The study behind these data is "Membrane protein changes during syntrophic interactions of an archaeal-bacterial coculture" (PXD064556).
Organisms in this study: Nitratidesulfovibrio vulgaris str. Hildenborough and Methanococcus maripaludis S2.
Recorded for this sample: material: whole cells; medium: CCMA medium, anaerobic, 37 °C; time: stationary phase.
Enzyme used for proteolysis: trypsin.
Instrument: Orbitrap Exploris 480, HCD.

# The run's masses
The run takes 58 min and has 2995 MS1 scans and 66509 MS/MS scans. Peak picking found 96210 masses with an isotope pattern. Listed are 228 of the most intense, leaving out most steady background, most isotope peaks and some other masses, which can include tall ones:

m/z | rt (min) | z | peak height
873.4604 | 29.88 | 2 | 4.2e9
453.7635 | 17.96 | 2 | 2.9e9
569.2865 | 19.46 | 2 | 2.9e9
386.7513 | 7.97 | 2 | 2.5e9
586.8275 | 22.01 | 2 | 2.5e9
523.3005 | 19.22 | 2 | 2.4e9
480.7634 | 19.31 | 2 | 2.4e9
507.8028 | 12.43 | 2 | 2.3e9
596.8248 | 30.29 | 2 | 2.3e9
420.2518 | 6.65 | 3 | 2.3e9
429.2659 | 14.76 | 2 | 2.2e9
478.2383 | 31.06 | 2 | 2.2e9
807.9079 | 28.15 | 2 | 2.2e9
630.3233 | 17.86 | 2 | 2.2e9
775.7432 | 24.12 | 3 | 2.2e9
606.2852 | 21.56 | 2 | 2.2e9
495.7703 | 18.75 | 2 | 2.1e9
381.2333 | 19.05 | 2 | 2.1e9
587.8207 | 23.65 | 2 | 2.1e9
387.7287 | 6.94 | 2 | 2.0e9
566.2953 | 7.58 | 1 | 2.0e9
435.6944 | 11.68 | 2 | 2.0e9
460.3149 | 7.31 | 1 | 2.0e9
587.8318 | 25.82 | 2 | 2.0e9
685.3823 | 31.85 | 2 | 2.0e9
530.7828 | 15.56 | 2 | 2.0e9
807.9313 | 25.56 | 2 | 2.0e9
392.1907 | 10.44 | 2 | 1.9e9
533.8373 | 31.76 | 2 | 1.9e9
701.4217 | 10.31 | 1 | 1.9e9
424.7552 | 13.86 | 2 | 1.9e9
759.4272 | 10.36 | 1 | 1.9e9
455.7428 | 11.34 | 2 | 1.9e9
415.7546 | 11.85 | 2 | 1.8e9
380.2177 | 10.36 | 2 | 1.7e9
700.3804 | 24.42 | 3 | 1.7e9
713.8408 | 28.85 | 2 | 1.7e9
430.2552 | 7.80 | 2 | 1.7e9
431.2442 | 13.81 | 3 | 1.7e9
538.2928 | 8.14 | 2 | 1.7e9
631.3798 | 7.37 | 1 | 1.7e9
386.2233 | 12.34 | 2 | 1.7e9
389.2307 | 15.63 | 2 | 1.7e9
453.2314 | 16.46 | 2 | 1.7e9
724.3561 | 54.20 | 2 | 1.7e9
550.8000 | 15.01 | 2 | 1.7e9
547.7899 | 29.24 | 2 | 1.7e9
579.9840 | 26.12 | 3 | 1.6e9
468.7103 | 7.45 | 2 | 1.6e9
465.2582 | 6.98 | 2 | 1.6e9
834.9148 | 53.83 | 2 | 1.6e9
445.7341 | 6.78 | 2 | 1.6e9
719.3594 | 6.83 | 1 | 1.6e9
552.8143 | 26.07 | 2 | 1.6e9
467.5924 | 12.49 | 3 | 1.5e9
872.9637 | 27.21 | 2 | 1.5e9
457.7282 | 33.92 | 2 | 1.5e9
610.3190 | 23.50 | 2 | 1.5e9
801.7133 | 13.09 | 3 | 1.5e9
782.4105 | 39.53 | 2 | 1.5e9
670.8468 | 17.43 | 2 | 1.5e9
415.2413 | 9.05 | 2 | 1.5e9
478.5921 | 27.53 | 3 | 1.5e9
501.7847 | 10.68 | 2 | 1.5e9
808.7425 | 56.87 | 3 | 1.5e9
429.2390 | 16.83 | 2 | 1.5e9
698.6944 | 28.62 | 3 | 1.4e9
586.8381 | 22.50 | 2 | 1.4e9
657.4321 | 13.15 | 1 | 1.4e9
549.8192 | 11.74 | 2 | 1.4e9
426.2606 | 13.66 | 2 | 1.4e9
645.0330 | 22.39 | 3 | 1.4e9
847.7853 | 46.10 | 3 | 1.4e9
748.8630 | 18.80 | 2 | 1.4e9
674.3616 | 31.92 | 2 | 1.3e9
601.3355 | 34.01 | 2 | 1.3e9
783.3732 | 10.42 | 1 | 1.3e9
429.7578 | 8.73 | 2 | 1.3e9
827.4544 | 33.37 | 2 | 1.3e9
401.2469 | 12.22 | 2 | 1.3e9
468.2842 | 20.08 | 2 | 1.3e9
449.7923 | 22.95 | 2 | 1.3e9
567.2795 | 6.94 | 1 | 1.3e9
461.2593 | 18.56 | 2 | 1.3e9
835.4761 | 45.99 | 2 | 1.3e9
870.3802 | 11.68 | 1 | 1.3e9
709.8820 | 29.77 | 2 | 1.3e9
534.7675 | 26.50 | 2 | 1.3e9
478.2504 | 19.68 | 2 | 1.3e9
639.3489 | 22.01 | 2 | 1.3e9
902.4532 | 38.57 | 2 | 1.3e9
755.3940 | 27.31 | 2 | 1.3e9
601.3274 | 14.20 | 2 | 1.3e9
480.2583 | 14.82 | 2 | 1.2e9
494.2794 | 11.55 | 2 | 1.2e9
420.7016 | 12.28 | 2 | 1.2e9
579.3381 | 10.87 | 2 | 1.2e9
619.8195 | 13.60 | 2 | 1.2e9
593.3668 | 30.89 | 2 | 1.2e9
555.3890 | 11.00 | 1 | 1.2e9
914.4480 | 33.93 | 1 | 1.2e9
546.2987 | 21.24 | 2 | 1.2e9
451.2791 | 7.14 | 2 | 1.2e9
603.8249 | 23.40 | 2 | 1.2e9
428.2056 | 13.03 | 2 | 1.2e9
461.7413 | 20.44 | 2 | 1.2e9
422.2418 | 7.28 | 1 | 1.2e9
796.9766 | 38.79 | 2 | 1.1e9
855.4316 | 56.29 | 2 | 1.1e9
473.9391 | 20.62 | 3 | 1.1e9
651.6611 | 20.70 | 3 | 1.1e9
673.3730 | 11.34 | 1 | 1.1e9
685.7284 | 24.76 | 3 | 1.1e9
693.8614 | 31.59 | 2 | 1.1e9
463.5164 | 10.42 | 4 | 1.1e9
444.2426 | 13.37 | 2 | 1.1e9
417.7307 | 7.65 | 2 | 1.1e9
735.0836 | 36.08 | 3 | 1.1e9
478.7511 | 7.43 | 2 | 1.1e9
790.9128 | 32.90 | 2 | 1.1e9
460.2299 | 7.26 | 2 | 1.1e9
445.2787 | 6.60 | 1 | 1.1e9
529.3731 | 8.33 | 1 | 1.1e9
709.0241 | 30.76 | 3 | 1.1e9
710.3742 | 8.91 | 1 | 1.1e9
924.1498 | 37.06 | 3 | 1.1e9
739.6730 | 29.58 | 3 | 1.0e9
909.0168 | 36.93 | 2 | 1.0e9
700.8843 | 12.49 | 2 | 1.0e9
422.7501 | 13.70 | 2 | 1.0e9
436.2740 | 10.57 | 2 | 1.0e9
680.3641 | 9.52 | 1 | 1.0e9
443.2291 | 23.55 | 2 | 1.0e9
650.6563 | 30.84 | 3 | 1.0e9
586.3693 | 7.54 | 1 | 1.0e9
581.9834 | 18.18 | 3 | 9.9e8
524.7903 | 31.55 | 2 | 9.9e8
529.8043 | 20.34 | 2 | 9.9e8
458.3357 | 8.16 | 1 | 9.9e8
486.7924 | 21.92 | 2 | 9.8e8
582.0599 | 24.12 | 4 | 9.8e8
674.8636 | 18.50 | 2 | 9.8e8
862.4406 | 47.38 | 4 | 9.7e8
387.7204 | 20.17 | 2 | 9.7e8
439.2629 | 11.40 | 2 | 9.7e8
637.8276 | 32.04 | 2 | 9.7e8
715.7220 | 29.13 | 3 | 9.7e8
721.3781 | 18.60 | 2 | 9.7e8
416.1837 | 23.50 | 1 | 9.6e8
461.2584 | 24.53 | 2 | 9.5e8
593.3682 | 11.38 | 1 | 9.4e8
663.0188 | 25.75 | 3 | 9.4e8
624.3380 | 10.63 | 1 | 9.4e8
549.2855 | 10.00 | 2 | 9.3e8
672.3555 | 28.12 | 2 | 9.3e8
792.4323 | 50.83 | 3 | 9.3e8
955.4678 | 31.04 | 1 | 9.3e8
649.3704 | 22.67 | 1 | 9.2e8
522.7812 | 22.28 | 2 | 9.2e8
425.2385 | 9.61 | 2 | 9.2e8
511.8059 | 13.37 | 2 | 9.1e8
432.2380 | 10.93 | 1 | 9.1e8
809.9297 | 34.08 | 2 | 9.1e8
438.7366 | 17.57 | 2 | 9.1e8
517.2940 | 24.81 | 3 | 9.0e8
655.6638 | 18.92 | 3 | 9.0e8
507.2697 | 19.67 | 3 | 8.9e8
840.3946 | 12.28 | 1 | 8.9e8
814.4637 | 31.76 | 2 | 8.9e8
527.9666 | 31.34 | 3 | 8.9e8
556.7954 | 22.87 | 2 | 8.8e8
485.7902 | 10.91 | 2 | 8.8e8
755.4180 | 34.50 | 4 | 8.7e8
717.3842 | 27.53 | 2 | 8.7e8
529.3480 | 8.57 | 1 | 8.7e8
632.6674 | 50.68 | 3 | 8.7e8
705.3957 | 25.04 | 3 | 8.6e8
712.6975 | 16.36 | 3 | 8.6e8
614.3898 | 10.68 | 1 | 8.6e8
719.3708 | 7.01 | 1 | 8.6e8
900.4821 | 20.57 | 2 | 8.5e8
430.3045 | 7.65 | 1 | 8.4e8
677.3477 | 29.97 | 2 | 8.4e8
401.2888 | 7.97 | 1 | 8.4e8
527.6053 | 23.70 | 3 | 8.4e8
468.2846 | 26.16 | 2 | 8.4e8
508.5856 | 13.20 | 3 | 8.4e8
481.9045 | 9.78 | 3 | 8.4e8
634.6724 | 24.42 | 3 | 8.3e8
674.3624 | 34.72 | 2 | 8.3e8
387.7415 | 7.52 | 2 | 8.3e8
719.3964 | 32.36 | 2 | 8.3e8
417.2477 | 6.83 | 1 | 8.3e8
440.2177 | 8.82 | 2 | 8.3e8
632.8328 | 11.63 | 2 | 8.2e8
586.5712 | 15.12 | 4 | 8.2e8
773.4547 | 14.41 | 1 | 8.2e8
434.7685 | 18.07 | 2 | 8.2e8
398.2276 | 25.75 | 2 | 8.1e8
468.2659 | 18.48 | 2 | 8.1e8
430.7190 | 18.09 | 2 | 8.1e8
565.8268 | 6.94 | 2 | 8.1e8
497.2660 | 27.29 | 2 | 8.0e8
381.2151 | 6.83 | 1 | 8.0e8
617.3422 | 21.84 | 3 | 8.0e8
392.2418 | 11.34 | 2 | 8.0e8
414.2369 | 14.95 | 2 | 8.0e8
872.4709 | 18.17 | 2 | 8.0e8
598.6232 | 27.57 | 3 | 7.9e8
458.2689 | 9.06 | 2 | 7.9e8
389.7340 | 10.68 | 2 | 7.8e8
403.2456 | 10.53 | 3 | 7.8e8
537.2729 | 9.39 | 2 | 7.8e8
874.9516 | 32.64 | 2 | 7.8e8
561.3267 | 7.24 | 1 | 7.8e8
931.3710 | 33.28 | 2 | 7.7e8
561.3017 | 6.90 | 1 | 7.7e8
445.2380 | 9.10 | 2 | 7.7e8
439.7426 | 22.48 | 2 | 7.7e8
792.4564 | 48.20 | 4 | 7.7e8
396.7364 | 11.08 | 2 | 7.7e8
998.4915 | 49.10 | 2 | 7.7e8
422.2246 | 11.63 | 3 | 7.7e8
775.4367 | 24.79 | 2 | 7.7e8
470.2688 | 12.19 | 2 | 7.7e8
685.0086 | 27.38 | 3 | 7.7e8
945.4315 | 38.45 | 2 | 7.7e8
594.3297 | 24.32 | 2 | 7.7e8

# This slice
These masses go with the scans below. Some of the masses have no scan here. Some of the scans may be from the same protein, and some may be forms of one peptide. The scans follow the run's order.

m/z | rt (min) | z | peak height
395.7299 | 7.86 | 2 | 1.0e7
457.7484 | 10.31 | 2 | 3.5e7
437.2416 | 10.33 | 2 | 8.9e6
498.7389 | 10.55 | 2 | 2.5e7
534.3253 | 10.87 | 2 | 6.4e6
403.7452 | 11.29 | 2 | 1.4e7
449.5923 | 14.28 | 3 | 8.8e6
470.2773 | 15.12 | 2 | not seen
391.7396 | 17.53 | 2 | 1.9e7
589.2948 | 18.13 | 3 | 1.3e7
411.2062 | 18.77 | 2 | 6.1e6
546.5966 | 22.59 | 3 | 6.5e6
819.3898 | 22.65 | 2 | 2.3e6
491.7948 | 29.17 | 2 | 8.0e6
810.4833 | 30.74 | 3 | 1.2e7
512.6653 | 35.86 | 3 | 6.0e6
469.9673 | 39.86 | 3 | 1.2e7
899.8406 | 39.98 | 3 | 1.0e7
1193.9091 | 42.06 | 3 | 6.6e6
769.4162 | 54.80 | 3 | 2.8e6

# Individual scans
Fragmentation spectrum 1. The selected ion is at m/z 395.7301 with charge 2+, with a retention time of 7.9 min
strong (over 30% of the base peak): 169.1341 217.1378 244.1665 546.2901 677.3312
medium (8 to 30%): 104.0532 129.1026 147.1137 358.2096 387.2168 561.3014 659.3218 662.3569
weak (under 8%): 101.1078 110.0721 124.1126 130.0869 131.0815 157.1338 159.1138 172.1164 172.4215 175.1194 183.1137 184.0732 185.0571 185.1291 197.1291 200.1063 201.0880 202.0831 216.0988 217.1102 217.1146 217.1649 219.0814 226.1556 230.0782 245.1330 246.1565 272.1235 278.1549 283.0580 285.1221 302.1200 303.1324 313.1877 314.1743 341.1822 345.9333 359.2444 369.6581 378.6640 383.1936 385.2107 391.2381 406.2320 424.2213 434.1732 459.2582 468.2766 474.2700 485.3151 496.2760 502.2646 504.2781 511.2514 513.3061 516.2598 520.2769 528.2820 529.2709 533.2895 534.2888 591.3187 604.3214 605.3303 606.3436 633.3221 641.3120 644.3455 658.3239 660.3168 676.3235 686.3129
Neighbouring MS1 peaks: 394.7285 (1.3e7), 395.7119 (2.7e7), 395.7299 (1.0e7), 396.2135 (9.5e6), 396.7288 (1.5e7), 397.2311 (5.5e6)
Identified fragments: 662.3569: y6, 129.1026: y1-18, 387.2168: precursor-17^2, 147.1137: y1, 104.0532: imm(M), 591.3187: y5, 130.0869: y1-17, 278.1549: y2, 496.2760: b5-17, 513.3061: b5, 644.3455: b6, 391.2381: y3, 383.1936: b4-17, 101.1078: a1, 520.2769: y4, 502.2646: y4-18, 183.1137: b2-17
Putative IDs:
- KAAELMK, probability 90%
Protein: Acetolactate synthase (ilvB, Q6LZH8, Methanococcus maripaludis)
Probably co-isolated: NDSDLAR, charge 2, m/z 395.69; its peaks: 175.1194: y1, 230.0782: b2, 246.1565: y2, 359.2444: y3, 474.2700: y4, 561.3014: y5, 676.3235: y6

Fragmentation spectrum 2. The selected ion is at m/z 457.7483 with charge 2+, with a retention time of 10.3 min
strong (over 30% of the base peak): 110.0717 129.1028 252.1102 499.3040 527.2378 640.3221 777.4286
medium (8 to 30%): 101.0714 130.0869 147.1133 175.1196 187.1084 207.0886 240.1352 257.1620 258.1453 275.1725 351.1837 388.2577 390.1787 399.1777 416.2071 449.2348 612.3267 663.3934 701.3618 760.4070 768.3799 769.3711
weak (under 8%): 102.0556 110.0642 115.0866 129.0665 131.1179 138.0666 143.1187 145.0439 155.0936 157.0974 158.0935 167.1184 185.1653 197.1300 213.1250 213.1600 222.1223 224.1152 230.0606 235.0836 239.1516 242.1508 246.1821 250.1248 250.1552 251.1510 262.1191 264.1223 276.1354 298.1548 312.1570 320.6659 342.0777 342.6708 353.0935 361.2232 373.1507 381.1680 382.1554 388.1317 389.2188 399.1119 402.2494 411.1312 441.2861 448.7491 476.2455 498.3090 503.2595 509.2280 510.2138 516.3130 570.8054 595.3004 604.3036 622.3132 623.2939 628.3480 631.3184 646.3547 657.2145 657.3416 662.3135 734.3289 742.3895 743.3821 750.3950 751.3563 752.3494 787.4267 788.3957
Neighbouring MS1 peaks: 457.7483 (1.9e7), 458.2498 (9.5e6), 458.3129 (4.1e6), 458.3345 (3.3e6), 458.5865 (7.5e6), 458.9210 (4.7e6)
Identified fragments: 110.0717: imm(H), 527.2378: b4, 640.3221: b5, 129.1028: y1-18, 252.1102: b2, 777.4286: y6, 147.1133: y1, 101.0714: imm(Q), 258.1453: y2-17, 130.0869: y1-17, 449.2348: precursor-17^2, 399.1777: b3, 390.1787: internal NFQ, 612.3267: a5, 257.1620: y2-18, 768.3799: b6, 275.1725: y2, 760.4070: y6-17, 388.2577: y3, 264.1223: b4^2, 381.1680: b3-18, 235.0836: b2-17, 242.1508: internal QI, 503.2595: internal NFQI, 623.2939: b5-17, 510.2138: b4-17, 276.1354: internal FQ, 516.3130: y4, 622.3132: b5-18, 751.3563: b6-17, 262.1191: internal NF, 646.3547: y5-17, 224.1152: a2, 509.2280: b4-18, 389.2188: y6^2, 320.6659: b5^2, 382.1554: b3-17, 498.3090: y4-18
Putative IDs:
- HNFQIQK, probability 99%
Protein: Acetolactate synthase (ilvB, Q6LZH8, Methanococcus maripaludis)
Probably co-isolated: DVPQDSVR, charge 2, m/z 458.23; its peaks: 175.1196: y1, 312.1570: b3, 361.2232: y3, 476.2455: y4, 604.3036: y5, 701.3618: y6

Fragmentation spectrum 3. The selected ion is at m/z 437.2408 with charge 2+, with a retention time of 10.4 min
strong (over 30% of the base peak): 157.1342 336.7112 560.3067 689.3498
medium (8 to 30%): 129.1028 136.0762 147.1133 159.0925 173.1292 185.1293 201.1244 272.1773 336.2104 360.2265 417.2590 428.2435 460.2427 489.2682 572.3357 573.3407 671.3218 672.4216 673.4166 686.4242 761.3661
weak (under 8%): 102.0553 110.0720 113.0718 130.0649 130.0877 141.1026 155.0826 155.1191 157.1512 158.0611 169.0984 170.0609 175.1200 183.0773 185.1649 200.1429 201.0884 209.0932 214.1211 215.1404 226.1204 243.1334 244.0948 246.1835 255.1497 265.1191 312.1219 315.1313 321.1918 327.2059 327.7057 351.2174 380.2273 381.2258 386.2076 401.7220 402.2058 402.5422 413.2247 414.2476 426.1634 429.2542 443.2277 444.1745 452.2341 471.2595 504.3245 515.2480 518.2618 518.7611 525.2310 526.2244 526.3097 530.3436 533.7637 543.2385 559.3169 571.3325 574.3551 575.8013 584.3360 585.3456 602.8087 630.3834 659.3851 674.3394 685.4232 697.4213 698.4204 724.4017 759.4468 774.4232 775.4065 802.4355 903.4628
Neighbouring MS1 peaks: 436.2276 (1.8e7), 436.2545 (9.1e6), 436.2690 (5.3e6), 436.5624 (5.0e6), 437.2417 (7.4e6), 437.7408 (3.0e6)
Identified fragments: 689.3498: y6, 157.1342: a2, 560.3067: y5, 185.1293: b2, 129.1028: y1-18, 147.1133: y1, 489.2682: y4, 360.2265: y3, 802.4355: y7, 444.1745: internal EAEN, 246.1835: y2, 102.0553: imm(E), 471.2595: y4-18, 315.1313: internal AEN, 130.0877: y1-17, 401.7220: y7^2
Putative IDs:
- ALEAENVK, probability 99%
Protein: Acetolactate synthase (ilvB, Q6LZH8, Methanococcus maripaludis)

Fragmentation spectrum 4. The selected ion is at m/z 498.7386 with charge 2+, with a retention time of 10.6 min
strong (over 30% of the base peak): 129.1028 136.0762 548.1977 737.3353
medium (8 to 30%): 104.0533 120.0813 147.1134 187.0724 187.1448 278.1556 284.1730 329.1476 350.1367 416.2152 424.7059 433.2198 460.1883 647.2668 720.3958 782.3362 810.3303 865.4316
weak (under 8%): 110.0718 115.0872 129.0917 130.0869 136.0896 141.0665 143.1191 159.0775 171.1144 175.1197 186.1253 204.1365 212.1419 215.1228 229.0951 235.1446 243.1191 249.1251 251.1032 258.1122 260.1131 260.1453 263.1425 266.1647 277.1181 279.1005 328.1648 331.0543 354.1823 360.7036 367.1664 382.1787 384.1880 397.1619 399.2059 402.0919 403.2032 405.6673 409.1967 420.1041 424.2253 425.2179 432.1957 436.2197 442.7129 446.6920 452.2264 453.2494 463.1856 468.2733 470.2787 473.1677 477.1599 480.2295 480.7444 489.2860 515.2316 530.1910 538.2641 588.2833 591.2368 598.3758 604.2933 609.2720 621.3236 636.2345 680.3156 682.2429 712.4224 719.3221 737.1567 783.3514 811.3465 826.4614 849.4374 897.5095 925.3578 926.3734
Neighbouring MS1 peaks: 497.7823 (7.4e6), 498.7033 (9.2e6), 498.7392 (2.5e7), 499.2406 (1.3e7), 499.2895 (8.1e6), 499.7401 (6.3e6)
Identified fragments: 129.1028: y1-18, 737.3353: y7, 433.2198: y8^2, 104.0533: imm(M), 865.4316: y8, 147.1134: y1, 278.1556: y2, 424.7059: y8-17^2, 329.1476: internal GAEA, 260.1453: b2, 719.3221: b7, 480.2295: y4, 409.1967: y3, 680.3156: y6, 130.0869: y1-17, 588.2833: b6, 609.2720: y5, 243.1191: b2-17, 258.1122: internal GAE
Putative IDs:
- MKGAEAMMK, probability 99%
Protein: Acetolactate synthase (ilvB, Q6LZH8, Methanococcus maripaludis)

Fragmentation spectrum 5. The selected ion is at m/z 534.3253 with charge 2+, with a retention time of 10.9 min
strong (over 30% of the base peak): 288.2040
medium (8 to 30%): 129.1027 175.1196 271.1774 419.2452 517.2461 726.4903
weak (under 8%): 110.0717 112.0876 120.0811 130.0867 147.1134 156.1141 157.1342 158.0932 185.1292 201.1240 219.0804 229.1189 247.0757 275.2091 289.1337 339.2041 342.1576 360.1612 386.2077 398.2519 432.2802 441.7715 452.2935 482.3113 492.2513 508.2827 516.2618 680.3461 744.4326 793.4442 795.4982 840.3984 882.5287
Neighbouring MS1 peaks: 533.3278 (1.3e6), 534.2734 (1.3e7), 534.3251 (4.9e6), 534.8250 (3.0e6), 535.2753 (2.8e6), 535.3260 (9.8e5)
Identified fragments: 129.1027: y1-18, 726.4903: y6, 110.0717: imm(H), 342.1576: b3, 432.2802: y7^2, 147.1134: y1, 793.4442: b7, 130.0867: y1-17, 120.0811: imm(F), 275.2091: y2
Putative IDs:
- FGHPLQIKK, probability 90%
Protein: Acetolactate synthase (ilvB, Q6LZH8, Methanococcus maripaludis)

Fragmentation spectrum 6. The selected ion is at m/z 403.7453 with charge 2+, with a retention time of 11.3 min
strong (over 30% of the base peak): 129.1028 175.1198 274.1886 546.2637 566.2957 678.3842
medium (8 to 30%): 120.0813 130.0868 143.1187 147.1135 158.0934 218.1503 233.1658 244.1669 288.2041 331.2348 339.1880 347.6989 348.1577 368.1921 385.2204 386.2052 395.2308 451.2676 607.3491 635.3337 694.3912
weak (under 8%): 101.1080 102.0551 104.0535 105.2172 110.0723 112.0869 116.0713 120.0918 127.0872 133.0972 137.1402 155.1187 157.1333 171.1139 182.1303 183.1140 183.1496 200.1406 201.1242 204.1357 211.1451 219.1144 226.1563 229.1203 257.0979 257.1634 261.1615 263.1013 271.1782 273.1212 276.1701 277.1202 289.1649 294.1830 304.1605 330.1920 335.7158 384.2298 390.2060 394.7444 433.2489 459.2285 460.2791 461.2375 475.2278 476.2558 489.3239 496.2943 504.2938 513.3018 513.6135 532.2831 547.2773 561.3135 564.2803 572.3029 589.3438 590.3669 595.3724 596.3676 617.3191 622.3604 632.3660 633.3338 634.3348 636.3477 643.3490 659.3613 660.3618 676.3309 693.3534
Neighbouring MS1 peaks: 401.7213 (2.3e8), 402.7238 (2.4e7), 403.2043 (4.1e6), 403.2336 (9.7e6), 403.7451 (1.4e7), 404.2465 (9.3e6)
Identified fragments: 129.1028: y1-18, 678.3842: y6, 120.0813: imm(F), 395.2308: precursor-17^2, 607.3491: y5, 147.1135: y1, 130.0868: y1-17, 218.1503: y2, 348.1577: internal AFE, 331.2348: y3, 459.2285: b4-17, 183.1140: b2-17, 201.1242: y2-17, 589.3438: b5, 572.3029: b5-17, 101.1080: a1, 476.2558: b4, 394.7444: precursor-18^2, 643.3490: b6-17, 200.1406: b2, 102.0551: imm(E), 390.2060: internal FEI, 182.1303: b2-18, 460.2791: y4
Putative IDs:
- KAFEIAK, probability 99%
Protein: Acetolactate synthase (ilvB, Q6LZH8, Methanococcus maripaludis)

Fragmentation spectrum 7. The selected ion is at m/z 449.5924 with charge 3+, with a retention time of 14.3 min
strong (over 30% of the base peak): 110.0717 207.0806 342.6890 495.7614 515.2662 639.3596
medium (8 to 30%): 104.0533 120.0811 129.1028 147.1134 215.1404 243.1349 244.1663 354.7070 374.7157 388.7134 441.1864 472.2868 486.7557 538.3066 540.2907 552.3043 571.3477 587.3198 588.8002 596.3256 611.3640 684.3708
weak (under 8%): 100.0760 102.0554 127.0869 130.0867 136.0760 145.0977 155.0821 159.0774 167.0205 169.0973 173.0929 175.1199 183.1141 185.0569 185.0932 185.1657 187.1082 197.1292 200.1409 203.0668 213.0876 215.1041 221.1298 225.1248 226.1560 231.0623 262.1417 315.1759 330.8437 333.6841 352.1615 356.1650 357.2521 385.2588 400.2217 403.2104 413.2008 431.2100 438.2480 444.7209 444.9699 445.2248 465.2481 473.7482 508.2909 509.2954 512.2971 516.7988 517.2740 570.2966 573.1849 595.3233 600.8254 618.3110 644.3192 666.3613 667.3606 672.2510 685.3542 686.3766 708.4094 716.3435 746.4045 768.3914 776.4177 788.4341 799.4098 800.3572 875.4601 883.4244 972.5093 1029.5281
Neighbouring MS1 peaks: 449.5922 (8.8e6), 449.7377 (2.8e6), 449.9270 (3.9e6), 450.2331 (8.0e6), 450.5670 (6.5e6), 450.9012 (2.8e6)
Identified fragments: 495.7614: b10^2, 639.3596: b7, 110.0717: imm(H), 388.7134: b8^2, 244.1663: y2, 552.3043: b11^2, 129.1028: y1-18, 486.7557: b10-18^2, 147.1134: y1, 611.3640: a7, 540.2907: b6, 571.3477: y5, 354.7070: y6^2, 438.2480: b9^2, 130.0867: y1-17, 357.2521: y3, 708.4094: y6, 465.2481: internal HVDL, 352.1615: internal HVD, 776.4177: b8, 226.1560: y2-18, 516.7988: y10^2, 512.2971: a6, 315.1759: b3, 972.5093: b10-18, 159.0774: b2, 600.8254: b12^2
Putative IDs:
- TGRPGAVHVDLPK, probability 99%
Protein: Acetolactate synthase (ilvB, Q6LZH8, Methanococcus maripaludis)

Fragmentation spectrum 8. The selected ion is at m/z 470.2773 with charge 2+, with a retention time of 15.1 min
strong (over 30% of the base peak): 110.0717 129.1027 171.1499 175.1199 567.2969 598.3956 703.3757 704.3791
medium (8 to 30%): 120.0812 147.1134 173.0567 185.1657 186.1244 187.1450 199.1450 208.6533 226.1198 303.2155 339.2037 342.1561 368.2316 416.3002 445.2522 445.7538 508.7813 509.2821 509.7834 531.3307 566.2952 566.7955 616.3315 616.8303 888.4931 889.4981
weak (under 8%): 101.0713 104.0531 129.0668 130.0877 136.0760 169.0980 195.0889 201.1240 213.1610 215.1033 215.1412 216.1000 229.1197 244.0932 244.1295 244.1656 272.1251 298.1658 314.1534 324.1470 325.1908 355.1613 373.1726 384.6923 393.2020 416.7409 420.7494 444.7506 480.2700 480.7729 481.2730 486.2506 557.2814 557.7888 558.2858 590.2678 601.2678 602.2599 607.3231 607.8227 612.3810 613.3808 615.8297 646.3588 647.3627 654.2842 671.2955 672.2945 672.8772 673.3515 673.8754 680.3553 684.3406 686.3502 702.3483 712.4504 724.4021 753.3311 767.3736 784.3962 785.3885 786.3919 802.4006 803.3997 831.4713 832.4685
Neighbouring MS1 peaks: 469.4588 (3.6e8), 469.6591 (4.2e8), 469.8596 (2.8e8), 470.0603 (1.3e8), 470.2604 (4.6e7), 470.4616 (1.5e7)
Relative to scan 5, this peptide measures about 128.10 Da lighter. Shared peaks include that scan's b3 and y1. Shifted by that mass, divided by the ion's charge: that scan's y6 to 598.3956 (y5 here), y7^2 to 368.2316 (y6^2 here).
Identified fragments: 129.1027: y1-18, 598.3956: y5, 110.0717: imm(H), 342.1561: b3, 147.1134: y1, 120.0812: imm(F), 368.2316: y6^2, 130.0877: y1-17, 101.0713: imm(Q), 680.3553: b6, 324.1470: b3-18
Putative IDs:
- FGHPLQIK, probability 90%
Protein: Acetolactate synthase (ilvB, Q6LZH8, Methanococcus maripaludis)

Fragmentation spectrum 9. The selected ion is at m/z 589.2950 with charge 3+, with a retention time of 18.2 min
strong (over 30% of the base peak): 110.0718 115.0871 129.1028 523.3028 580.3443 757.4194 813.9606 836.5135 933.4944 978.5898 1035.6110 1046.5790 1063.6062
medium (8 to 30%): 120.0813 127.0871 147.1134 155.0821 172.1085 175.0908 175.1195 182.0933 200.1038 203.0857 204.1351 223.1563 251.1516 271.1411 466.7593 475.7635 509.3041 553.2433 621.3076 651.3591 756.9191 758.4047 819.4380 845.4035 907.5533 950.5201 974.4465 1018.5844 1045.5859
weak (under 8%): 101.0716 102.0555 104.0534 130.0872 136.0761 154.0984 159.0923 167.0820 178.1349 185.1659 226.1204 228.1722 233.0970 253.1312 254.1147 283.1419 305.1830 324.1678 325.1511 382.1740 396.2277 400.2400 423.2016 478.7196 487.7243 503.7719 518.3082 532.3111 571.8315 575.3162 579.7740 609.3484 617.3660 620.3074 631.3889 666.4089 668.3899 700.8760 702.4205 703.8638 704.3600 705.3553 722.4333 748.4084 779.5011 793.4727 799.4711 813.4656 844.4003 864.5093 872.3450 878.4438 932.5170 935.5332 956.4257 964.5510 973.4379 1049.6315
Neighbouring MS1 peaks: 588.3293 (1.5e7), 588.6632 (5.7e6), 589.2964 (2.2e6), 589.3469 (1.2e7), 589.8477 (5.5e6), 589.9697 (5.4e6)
Identified fragments: 129.1028: y1-18, 147.1134: y1, 159.0923: imm(W), 748.4084: y6, 130.0872: y1-17, 617.3660: y5, 233.0970: a2, 104.0534: imm(M), 704.3600: y11^2 isotope, 102.0555: a1, 703.8638: y11^2
Putative IDs:
- EMVNKTEWMENVKK, probability 85%
- KEMVNKTEWMENVK, probability 5%
Another sequence also explains some of the peaks.
Protein: Acetolactate synthase (ilvB, Q6LZH8, Methanococcus maripaludis)

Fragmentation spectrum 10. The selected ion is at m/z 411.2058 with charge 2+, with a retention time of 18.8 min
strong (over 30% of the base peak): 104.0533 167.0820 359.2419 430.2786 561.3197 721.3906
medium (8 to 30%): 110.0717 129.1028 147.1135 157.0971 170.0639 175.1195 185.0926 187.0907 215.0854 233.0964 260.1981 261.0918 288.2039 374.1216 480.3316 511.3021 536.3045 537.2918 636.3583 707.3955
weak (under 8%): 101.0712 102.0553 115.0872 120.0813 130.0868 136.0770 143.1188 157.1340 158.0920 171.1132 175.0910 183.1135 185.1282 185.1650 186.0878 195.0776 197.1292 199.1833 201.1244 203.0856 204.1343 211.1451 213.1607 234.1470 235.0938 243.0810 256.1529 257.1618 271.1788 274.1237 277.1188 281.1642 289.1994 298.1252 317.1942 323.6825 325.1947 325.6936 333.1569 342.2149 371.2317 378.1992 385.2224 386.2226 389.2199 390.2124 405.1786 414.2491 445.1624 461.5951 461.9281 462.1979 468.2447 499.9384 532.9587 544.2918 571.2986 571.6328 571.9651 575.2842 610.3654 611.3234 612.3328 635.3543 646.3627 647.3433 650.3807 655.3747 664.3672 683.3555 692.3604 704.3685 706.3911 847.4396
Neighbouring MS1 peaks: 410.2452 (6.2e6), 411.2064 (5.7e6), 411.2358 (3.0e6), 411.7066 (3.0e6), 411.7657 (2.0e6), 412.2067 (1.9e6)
Identified fragments: 430.2786: y4, 561.3197: y5, 104.0533: imm(M), 359.2419: y3, 233.0964: a2, 175.1195: y1, 374.1216: b3-18, 288.2039: y2, 261.0918: b2, 102.0553: a1, 185.1282: internal AL, 692.3604: y6, 157.1340: internal AL-28, 445.1624: b4-18, 243.0810: b2-18, 271.1788: y2-17, 175.0910: internal MA-28, 281.1642: y5^2, 274.1237: internal MAA, 158.0920: y1-17, 203.0856: internal MA, 544.2918: y5-17, 342.2149: y3-17
Putative IDs:
- EMMAALR, probability 50%
- EMMAAIR, probability 50%
The sequence fits with Ile and with Leu.
Protein: Acetolactate synthase (ilvB, Q6LZH8, Methanococcus maripaludis)

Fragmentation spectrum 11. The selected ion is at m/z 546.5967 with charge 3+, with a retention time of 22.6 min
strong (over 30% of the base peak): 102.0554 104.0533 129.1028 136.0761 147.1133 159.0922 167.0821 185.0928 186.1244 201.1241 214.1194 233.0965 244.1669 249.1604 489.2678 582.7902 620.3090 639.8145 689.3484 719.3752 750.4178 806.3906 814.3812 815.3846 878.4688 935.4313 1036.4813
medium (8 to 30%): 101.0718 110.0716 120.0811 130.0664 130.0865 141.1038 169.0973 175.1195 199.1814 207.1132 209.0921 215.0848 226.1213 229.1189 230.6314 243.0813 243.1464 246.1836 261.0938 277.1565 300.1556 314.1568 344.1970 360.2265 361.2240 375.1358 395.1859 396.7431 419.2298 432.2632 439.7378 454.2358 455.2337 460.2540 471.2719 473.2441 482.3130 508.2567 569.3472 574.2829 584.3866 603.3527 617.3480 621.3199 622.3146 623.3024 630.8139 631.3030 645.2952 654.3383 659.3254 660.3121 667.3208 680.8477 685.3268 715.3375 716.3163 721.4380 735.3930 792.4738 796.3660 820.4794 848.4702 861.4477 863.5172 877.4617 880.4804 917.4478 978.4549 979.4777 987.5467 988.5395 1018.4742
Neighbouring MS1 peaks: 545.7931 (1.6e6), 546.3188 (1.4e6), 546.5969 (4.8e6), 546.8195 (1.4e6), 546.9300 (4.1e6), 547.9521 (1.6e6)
Relative to scan 9, the neutral mass is about 128.09 Da lighter. Shared peaks include scan 9's y1. Moved by the same mass, divided by the ion's charge: that scan's y5 to 489.2678 (y4 here), y6 to 620.3090 (y5 here), y11^2 to 639.8145 (y10^2 here).
Identified fragments: 129.1028: y1-18, 620.3090: y5, 159.0922: imm(W), 1036.4813: y8, 806.3906: y6, 639.8145: y10^2, 489.2678: y4, 814.3812: b7-18, 147.1133: y1, 233.0965: a2, 935.4313: y7, 582.7902: y9^2, 102.0554: a1, 104.0533: imm(M), 689.3484: y11^2, 395.1859: y6-17^2, 360.2265: y3, 631.3030: y10-17^2, 130.0865: y1-17, 243.0813: b2-18, 261.0938: b2, 375.1358: internal MEN, 246.1836: y2, 1018.4742: b8, 574.2829: y9-17^2, 630.8139: y10-18^2, 344.1970: internal NKT
Putative IDs:
- EMVNKTEWMENVK, probability 99%
Protein: Acetolactate synthase (ilvB, Q6LZH8, Methanococcus maripaludis)
Probably co-isolated: DIAAHLGGLPK, charge 2, m/z 546.32; its peaks: 229.1189: b2, 244.1669: y2, 300.1556: b3, 508.2567: b5, 721.4380: y7, 792.4738: y8, 848.4702: b9, 863.5172: y9

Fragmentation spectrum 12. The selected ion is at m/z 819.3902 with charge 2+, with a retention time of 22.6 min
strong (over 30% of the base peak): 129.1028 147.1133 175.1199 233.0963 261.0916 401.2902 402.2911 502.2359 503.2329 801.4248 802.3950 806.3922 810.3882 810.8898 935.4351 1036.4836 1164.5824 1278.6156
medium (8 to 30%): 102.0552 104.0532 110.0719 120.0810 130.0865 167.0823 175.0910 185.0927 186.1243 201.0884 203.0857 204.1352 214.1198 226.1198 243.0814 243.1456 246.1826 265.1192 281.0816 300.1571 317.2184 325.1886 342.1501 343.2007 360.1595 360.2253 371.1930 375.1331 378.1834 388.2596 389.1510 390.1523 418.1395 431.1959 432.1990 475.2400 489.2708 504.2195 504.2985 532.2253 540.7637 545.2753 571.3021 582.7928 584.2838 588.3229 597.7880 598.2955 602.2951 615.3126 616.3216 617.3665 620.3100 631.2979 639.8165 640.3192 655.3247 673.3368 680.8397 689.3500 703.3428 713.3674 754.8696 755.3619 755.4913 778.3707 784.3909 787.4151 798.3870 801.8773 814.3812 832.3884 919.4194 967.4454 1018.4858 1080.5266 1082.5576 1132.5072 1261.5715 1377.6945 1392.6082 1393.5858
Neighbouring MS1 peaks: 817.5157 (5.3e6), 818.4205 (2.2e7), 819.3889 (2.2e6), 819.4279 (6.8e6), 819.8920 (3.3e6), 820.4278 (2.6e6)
Same neutral mass as scan 11, in a different charge state and at about the same time. The peaks in common include scan 11's y4, y5, y6, y7, y8, y9^2, y10^2 and y11^2.
Identified fragments: 810.8898: precursor-17^2, 1036.4836: y8, 129.1028: y1-18, 261.0916: b2, 810.3882: precursor-18^2, 233.0963: a2, 806.3922: y6, 147.1133: y1, 1278.6156: y10, 935.4351: y7, 1164.5824: y9, 243.1456: internal NK, 689.3500: y11^2, 360.2253: y3, 620.3100: y5, 489.2708: y4, 640.3192: y10^2 isotope, 360.1595: b3, 246.1826: y2, 130.0865: y1-17, 1018.4858: b8, 639.8165: y10^2, 214.1198: internal VN, 582.7928: y9^2, 102.0552: a1, 814.3812: b7-18, 832.3884: b7, 1377.6945: y11, 343.2007: y3-17, 1392.6082: b11, 754.8696: y12^2, 342.1501: b3-18, 631.2979: y10-17^2, 375.1331: internal MEN, 186.1243: internal VN-28, 243.0814: b2-18, 584.2838: b5-18, 545.2753: internal KTEW, 602.2951: b5, 703.3428: b6, 104.0532: imm(M), 680.8397: y11-17^2
Putative IDs:
- EMVNKTEWMENVK, probability 99%
Protein: Acetolactate synthase (ilvB, Q6LZH8, Methanococcus maripaludis)

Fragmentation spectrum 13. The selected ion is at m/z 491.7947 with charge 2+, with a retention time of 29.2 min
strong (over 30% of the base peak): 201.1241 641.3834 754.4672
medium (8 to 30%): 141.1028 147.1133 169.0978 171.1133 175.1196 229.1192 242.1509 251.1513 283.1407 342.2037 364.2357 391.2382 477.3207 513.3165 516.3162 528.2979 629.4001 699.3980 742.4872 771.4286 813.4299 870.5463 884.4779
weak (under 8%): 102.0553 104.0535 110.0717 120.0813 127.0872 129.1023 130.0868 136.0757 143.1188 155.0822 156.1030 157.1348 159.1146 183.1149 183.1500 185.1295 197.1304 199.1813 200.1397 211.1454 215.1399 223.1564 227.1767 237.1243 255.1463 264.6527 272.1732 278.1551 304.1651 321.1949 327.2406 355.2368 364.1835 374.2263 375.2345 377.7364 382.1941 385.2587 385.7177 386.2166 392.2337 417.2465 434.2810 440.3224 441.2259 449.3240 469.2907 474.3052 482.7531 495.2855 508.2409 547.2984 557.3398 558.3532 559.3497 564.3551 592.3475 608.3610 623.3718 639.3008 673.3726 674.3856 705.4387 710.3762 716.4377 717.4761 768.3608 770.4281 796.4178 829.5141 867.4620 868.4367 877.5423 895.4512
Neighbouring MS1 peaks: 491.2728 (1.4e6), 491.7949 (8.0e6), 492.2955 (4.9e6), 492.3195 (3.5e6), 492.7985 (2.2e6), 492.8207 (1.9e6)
Identified fragments: 201.1241: a2, 754.4672: y6, 641.3834: y5, 229.1192: b2, 364.2357: internal LIH, 528.2979: y4, 477.3207: internal ILIH, 391.2382: y3, 147.1133: y1, 342.2037: b3, 377.7364: y6^2, 129.1023: y1-18, 110.0717: imm(H), 278.1551: y2, 592.3475: b5, 130.0868: y1-17, 705.4387: b6, 382.1941: internal HLM, 104.0535: imm(M), 434.2810: y7^2, 321.1949: y5^2, 264.6527: y4^2, 564.3551: a5
Putative IDs:
- DILIHLMK, probability 99%
Protein: Acetolactate synthase (ilvB, Q6LZH8, Methanococcus maripaludis)

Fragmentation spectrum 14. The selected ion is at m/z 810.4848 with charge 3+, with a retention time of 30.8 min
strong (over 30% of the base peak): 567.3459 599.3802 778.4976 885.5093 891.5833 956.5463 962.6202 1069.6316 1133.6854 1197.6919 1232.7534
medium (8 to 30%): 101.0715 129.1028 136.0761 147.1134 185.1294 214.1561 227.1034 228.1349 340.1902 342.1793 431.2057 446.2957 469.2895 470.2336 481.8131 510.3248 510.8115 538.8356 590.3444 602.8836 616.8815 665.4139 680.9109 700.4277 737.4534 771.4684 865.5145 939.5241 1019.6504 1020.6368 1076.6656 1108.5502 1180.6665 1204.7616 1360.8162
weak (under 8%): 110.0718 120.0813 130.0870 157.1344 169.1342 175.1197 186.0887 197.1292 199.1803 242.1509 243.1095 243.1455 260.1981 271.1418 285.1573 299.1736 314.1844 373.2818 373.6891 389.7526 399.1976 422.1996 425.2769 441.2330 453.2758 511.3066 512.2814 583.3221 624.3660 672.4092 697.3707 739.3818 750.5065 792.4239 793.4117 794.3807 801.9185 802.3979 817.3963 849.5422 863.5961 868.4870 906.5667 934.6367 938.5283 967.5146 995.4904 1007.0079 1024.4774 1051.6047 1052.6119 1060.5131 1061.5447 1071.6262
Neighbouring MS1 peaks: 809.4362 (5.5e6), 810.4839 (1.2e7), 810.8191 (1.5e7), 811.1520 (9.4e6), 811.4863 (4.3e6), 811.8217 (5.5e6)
Identified fragments: 956.5463: y9, 1133.6854: b12, 599.3802: y5, 885.5093: y8, 567.3459: b12^2, 1232.7534: b13, 778.4976: b7, 1069.6316: y10, 891.5833: b8, 1197.6919: y11, 962.6202: b9, 700.4277: y6, 129.1028: y1-18, 771.4684: y7, 680.9109: b14^2, 101.0715: imm(Q), 538.8356: b11^2, 1204.7616: a13, 1180.6665: y11-17, 1076.6656: b11, 1360.8162: b14, 616.8815: b13^2, 665.4139: b6, 147.1134: y1, 1019.6504: b10, 446.2957: b8^2, 340.1902: internal PEL, 590.3444: y11-18^2, 737.4534: b15^2, 481.8131: b9^2, 342.1793: internal GGVQ, 469.2895: b4, 865.5145: b18^2, 939.5241: y9-17, 510.3248: b10^2, 228.1349: internal VQ, 214.1561: internal QI-28, 185.1294: b2, 227.1034: internal PE, 197.1292: internal PV, 242.1509: internal QI, 260.1981: y2, 453.2758: internal PELI, 130.0870: y1-17, 243.1095: internal AGGG, 389.7526: b7^2, 157.1344: a2, 373.2818: y3, 271.1418: internal GGGV, 1052.6119: y10-17, 186.0887: internal AN, 868.4870: y8-17, 938.5283: y9-18, 750.5065: a7, 285.1573: internal GVQ, 299.1736: internal IAN, 169.1342: internal PV-28
Putative IDs:
- IAQRPVIIAGGGVQIANATPELIK, probability 99%
Protein: Acetolactate synthase (ilvB, Q6LZH8, Methanococcus maripaludis)

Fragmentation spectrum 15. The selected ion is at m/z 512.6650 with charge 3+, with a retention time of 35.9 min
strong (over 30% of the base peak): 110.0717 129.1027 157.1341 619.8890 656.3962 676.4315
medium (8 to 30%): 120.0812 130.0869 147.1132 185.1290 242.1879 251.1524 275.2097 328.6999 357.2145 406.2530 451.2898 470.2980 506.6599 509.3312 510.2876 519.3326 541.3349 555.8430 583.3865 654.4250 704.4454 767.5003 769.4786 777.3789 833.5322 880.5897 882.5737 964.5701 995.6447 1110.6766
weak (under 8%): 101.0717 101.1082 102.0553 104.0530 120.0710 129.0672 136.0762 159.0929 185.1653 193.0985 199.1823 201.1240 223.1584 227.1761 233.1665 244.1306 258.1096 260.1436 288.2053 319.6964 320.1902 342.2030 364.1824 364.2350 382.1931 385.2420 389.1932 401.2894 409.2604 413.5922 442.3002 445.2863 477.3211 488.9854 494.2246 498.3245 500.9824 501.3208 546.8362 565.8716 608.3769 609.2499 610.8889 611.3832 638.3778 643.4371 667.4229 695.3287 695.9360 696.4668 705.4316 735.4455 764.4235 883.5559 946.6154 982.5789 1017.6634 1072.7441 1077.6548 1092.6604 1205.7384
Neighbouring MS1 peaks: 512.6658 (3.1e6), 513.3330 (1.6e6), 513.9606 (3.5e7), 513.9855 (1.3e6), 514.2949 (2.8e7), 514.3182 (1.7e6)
Identified fragments: 129.1027: y1-18, 157.1341: a2, 676.4315: y11^2, 619.8890: y10^2, 110.0717: imm(H), 656.3962: y5, 185.1290: b2, 654.4250: b6, 1110.6766: y9, 147.1132: y1, 519.3326: y4, 767.5003: b7, 555.8430: y9^2, 769.4786: y6, 328.6999: y5^2, 451.2898: y11^3, 880.5897: b8, 130.0869: y1-17, 506.6599: precursor-18^3, 509.3312: b9^2, 357.2145: internal LKD, 470.2980: internal ILKD, 882.5737: y7, 406.2530: y3, 251.1524: internal IH, 541.3349: b5, 242.1879: internal LK, 275.2097: y2, 510.2876: internal HLMK, 995.6447: y8, 385.2420: y6^2, 667.4229: y11-18^2, 488.9854: y12^3, 611.3832: y10-17^2, 565.8716: b10^2, 610.8889: y10-18^2, 1092.6604: y9-18, 498.3245: y8^2, 260.1436: internal MK, 546.8362: y9-18^2, 342.2030: internal DIL, 1017.6634: b9, 501.3208: y4-18, 364.2350: internal LIH, 101.1082: imm(K), 244.1306: internal KD, 382.1931: internal HLM, 223.1584: internal IH-28, 199.1823: internal IL-28, 413.5922: y10^3, 477.3211: internal ILIH, 104.0530: imm(M), 320.1902: y5-17^2, 227.1761: internal IL
Putative IDs:
- AILKDILIHLMKK, probability 99%
Protein: Acetolactate synthase (ilvB, Q6LZH8, Methanococcus maripaludis)

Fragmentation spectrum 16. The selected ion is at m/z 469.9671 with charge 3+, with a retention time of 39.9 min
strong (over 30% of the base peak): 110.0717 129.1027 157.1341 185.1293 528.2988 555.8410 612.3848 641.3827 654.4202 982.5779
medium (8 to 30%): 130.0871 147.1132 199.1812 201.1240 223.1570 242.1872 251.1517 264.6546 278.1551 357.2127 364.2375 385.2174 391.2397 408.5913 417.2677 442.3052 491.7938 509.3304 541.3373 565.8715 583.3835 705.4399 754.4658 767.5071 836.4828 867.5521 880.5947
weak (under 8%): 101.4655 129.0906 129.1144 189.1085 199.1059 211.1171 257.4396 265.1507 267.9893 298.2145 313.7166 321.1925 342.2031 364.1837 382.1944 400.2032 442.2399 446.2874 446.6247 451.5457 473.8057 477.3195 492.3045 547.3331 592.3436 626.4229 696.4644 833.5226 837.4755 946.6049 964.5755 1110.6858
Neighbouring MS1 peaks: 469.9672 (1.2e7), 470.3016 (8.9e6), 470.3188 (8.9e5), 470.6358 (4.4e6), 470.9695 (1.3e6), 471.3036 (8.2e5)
Compared with scan 15, the neutral mass is about 128.09 Da lighter. Recurring here: that scan's b2, b5, b6, b7, b8, b9^2, b10^2 and y1. Moved by the same mass, divided by the ion's charge: that scan's y3 to 278.1551 (y2 here), y4 to 391.2397 (y3 here), y5 to 528.2988 (y4 here), y5^2 to 264.6546 (y4^2 here), y6 to 641.3827 (y5 here).
Identified fragments: 157.1341: a2, 129.1027: y1-18, 528.2988: y4, 982.5779: y8, 641.3827: y5, 555.8410: y9^2, 654.4202: b6, 110.0717: imm(H), 612.3848: y10^2, 185.1293: b2, 754.4658: y6, 767.5071: b7, 251.1517: internal IH, 264.6546: y4^2, 391.2397: y3, 147.1132: y1, 278.1551: y2, 509.3304: b9^2, 242.1872: internal LK, 357.2127: internal LKD, 541.3373: b5, 364.2375: internal LIH, 880.5947: b8, 130.0871: y1-17, 408.5913: y10^3, 867.5521: y7, 491.7938: y8^2, 565.8715: b10^2, 223.1570: internal IH-28, 321.1925: y5^2, 547.3331: y9-17^2, 382.1944: internal HLM, 477.3195: internal ILIH, 446.6247: y11^3 isotope, 298.2145: b3, 342.2031: internal DIL, 964.5755: y8-18, 446.2874: y11^3, 1110.6858: y9, 626.4229: a6
Putative IDs:
- AILKDILIHLMK, probability 99%
Protein: Acetolactate synthase (ilvB, Q6LZH8, Methanococcus maripaludis)

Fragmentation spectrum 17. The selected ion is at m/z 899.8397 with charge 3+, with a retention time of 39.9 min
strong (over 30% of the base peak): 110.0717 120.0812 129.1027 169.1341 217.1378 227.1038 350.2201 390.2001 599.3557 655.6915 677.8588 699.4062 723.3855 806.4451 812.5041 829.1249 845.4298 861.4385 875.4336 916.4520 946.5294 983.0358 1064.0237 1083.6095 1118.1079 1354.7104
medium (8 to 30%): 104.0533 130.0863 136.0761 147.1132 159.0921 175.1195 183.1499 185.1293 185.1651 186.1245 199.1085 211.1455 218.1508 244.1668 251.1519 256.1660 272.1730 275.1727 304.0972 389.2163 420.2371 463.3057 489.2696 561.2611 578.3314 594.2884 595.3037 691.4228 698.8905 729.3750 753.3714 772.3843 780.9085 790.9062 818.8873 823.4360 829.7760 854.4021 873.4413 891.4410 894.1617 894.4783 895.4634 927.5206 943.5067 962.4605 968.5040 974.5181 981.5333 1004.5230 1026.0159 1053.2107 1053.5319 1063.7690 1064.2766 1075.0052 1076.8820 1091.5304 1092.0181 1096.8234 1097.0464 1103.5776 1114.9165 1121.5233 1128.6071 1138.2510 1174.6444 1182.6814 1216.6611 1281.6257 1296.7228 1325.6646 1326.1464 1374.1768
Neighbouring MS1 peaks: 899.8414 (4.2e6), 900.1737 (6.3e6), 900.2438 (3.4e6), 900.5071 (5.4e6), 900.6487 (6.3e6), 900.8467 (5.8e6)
Identified fragments: 350.2201: b3, 129.1027: y1-18, 1083.6095: y11, 699.4062: y7, 110.0717: imm(H), 946.5294: y19^2, 806.4451: b7, 1118.1079: y22^2, 390.2001: y4, 927.5206: y9, 1296.7228: y13, 147.1132: y1, 1174.6444: y23^2, 1103.5776: b10, 489.2696: y5, 218.1508: y2, 1216.6611: b11, 578.3314: b5, 463.3057: b4, 1182.6814: y12, 256.1660: internal VGV, 185.1651: a2, 894.1617: precursor-17^3, 943.5067: b18^2, 130.0863: y1-17, 691.4228: b6
Putative IDs:
- VIHIDIDPAEIGKNVGVDIPIVGDAK, probability 99%
Protein: Acetolactate synthase (ilvB, Q6LZH8, Methanococcus maripaludis)
Probably co-isolated: IMGHRQPGEDYKTVHPPLEEMDFVEDYARDLVEPLNGAK, charge 5, m/z 900.04; its peaks: 275.1727: y3, 389.2163: y4, 599.3557: y6, 1121.5233: b10

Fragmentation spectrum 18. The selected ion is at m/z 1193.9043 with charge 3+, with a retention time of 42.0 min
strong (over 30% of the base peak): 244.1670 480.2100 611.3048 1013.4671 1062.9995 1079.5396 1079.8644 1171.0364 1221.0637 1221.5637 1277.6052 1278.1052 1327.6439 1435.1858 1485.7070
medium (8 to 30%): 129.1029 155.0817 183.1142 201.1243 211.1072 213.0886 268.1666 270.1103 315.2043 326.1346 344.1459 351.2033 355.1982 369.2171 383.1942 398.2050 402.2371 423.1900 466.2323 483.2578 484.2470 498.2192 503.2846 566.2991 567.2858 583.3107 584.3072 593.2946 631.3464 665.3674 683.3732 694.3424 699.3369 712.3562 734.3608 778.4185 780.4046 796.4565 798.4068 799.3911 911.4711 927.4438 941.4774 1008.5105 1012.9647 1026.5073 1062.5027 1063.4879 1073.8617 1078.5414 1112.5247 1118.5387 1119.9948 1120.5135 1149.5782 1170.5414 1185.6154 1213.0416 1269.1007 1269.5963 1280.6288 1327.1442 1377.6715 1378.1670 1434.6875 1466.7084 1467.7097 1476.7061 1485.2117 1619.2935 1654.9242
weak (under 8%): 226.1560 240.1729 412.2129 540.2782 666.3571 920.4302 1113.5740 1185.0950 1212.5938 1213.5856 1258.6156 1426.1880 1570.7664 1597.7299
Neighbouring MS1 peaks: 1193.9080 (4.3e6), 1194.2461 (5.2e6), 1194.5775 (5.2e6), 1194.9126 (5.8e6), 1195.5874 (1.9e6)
Identified fragments: 1278.1052: y22^2 isotope, 1221.5637: y21^2 isotope, 244.1670: y2, 1171.0364: y20^2 isotope, 1277.6052: y22^2, 1327.6439: y23^2 isotope, 1079.5396: y9 isotope, 611.3048: b6, 1062.9995: y18^2 isotope, 1221.0637: y21^2, 1013.4671: y17^2 isotope, 480.2100: b5-18, 1078.5414: y9, 1378.1670: y24^2 isotope, 1149.5782: y10, 270.1103: internal DPG, 778.4185: y7, 712.3562: b7, 201.1243: a2, 369.2171: internal PGLT, 941.4774: y8, 268.1666: internal PGL, 1467.7097: y12 isotope, 1012.9647: y17^2, 1062.5027: y18^2, 1170.5414: y20^2, 1280.6288: y11, 498.2192: b5, 326.1346: b3-18, 1466.7084: y12, 503.2846: y5, 1269.5963: y22-17^2 isotope, 631.3464: y6, 383.1942: internal DPGL, 1476.7061: y26-17^2, 584.3072: internal PGLTNT, 1485.2117: y26^2, 129.1029: y1-18, 483.2578: internal PGLTN, 593.2946: b6-18, 1327.1442: y23^2, 211.1072: b2-18, 927.4438: b9, 694.3424: b7-18, 583.3107: a6, 402.2371: y4, 315.2043: y3, 423.1900: b4-18, 1377.6715: y24^2, 1026.5073: b10, 1434.6875: y25^2, 344.1459: b3, 1269.1007: y22-17^2, 1008.5105: b10-18, 1426.1880: y25-17^2, 1597.7299: y13, 920.4302: y15^2, 226.1560: y2-18
Putative IDs:
- EVDPGLTNTVLTTDVGQNQMWMAHYFQTSAPK, probability 99%
Protein: Acetolactate synthase (ilvB, Q6LZH8, Methanococcus maripaludis)

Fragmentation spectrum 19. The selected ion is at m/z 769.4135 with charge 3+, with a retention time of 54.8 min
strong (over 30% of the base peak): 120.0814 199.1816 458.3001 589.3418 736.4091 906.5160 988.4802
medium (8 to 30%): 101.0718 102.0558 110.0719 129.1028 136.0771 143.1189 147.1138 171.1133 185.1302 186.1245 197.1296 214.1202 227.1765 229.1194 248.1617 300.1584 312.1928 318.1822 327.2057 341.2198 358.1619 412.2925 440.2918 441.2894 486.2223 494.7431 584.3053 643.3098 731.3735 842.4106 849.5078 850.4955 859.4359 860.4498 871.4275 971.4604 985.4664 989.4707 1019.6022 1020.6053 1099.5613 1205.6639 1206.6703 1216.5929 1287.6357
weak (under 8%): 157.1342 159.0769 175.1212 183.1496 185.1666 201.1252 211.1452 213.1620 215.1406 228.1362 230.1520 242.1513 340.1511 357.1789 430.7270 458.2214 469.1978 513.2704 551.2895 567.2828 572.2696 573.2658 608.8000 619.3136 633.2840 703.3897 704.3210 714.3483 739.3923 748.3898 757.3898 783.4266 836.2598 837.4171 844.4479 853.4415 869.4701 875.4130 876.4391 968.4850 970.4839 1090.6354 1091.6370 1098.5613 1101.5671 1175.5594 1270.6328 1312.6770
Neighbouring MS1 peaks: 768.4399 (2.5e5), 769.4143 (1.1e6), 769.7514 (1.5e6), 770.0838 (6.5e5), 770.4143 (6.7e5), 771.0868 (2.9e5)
Identified fragments: 458.3001: y4, 906.5160: y8, 736.4091: y6, 120.0814: imm(F), 199.1816: a2, 589.3418: y5, 988.4802: b9, 129.1028: y1-18, 227.1765: b2, 248.1617: y2, 440.2918: y4-18, 859.4359: b8, 1216.5929: b11, 1287.6357: b12, 1206.6703: y11 isotope, 971.4604: b9-17, 229.1194: internal ID, 486.2223: internal QEID, 584.3053: b6, 318.1822: internal GIF, 102.0558: imm(E), 143.1189: internal IG-28, 1205.6639: y11, 358.1619: internal EID, 842.4106: b8-17, 300.1584: internal IDA, 147.1138: y1, 731.3735: b7, 101.0718: imm(Q), 312.1928: internal PIT, 1019.6022: y9, 185.1302: internal AL, 197.1296: internal IT-18, 171.1133: internal IG, 183.1496: internal PI-28, 340.1511: internal EID-18, 714.3483: b7-17, 1101.5671: b10, 201.1252: internal ID-28, 211.1452: internal PI, 567.2828: b6-17, 157.1342: internal AL-28, 1091.6370: y10 isotope, 1090.6354: y10, 230.1520: y2-18, 242.1513: internal ALG, 357.1789: internal DALG, 215.1406: internal IT, 513.2704: b5
Putative IDs:
- LIGNDAFQEIDALGIFMPITK, probability 99%
Protein: Acetolactate synthase (ilvB, Q6LZH8, Methanococcus maripaludis)

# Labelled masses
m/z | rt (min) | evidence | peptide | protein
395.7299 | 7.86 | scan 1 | KAAELMK | ilvB
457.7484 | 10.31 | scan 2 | HNFQIQK | ilvB
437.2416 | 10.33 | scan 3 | ALEAENVK | ilvB
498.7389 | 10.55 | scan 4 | MKGAEAMMK | ilvB
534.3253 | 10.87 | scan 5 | FGHPLQIKK | ilvB
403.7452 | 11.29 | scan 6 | KAFEIAK | ilvB
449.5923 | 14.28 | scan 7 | TGRPGAVHVDLPK | ilvB
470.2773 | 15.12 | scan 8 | FGHPLQIK | ilvB
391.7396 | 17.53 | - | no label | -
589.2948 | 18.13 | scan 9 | EMVNKTEWMENVKK | ilvB
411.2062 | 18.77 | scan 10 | EMMAALR (I or L uncertain) | ilvB
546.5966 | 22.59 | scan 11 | EMVNKTEWMENVK | ilvB
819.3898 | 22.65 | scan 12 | EMVNKTEWMENVK | ilvB
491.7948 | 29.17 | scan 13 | DILIHLMK | ilvB
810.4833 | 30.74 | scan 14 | IAQRPVIIAGGGVQIANATPELIK | ilvB
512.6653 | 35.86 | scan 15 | AILKDILIHLMKK | ilvB
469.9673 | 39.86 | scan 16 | AILKDILIHLMK | ilvB
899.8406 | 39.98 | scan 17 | VIHIDIDPAEIGKNVGVDIPIVGDAK | ilvB
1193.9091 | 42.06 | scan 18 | EVDPGLTNTVLTTDVGQNQMWMAHYFQTSAPK | ilvB
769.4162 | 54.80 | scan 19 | LIGNDAFQEIDALGIFMPITK | ilvB

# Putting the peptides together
- Scans 1, 2, 3, 4, 5, 6, 7, 8, 9, 10, 11, 12, 13, 14, 15, 16, 17, 18 and 19: 18 peptides of Acetolactate synthase (ilvB, Q6LZH8, Methanococcus maripaludis). These scans cover residues 1-17, 103-130, 140-159, 187-225, 297-349 and 373-411 of its 587 residues.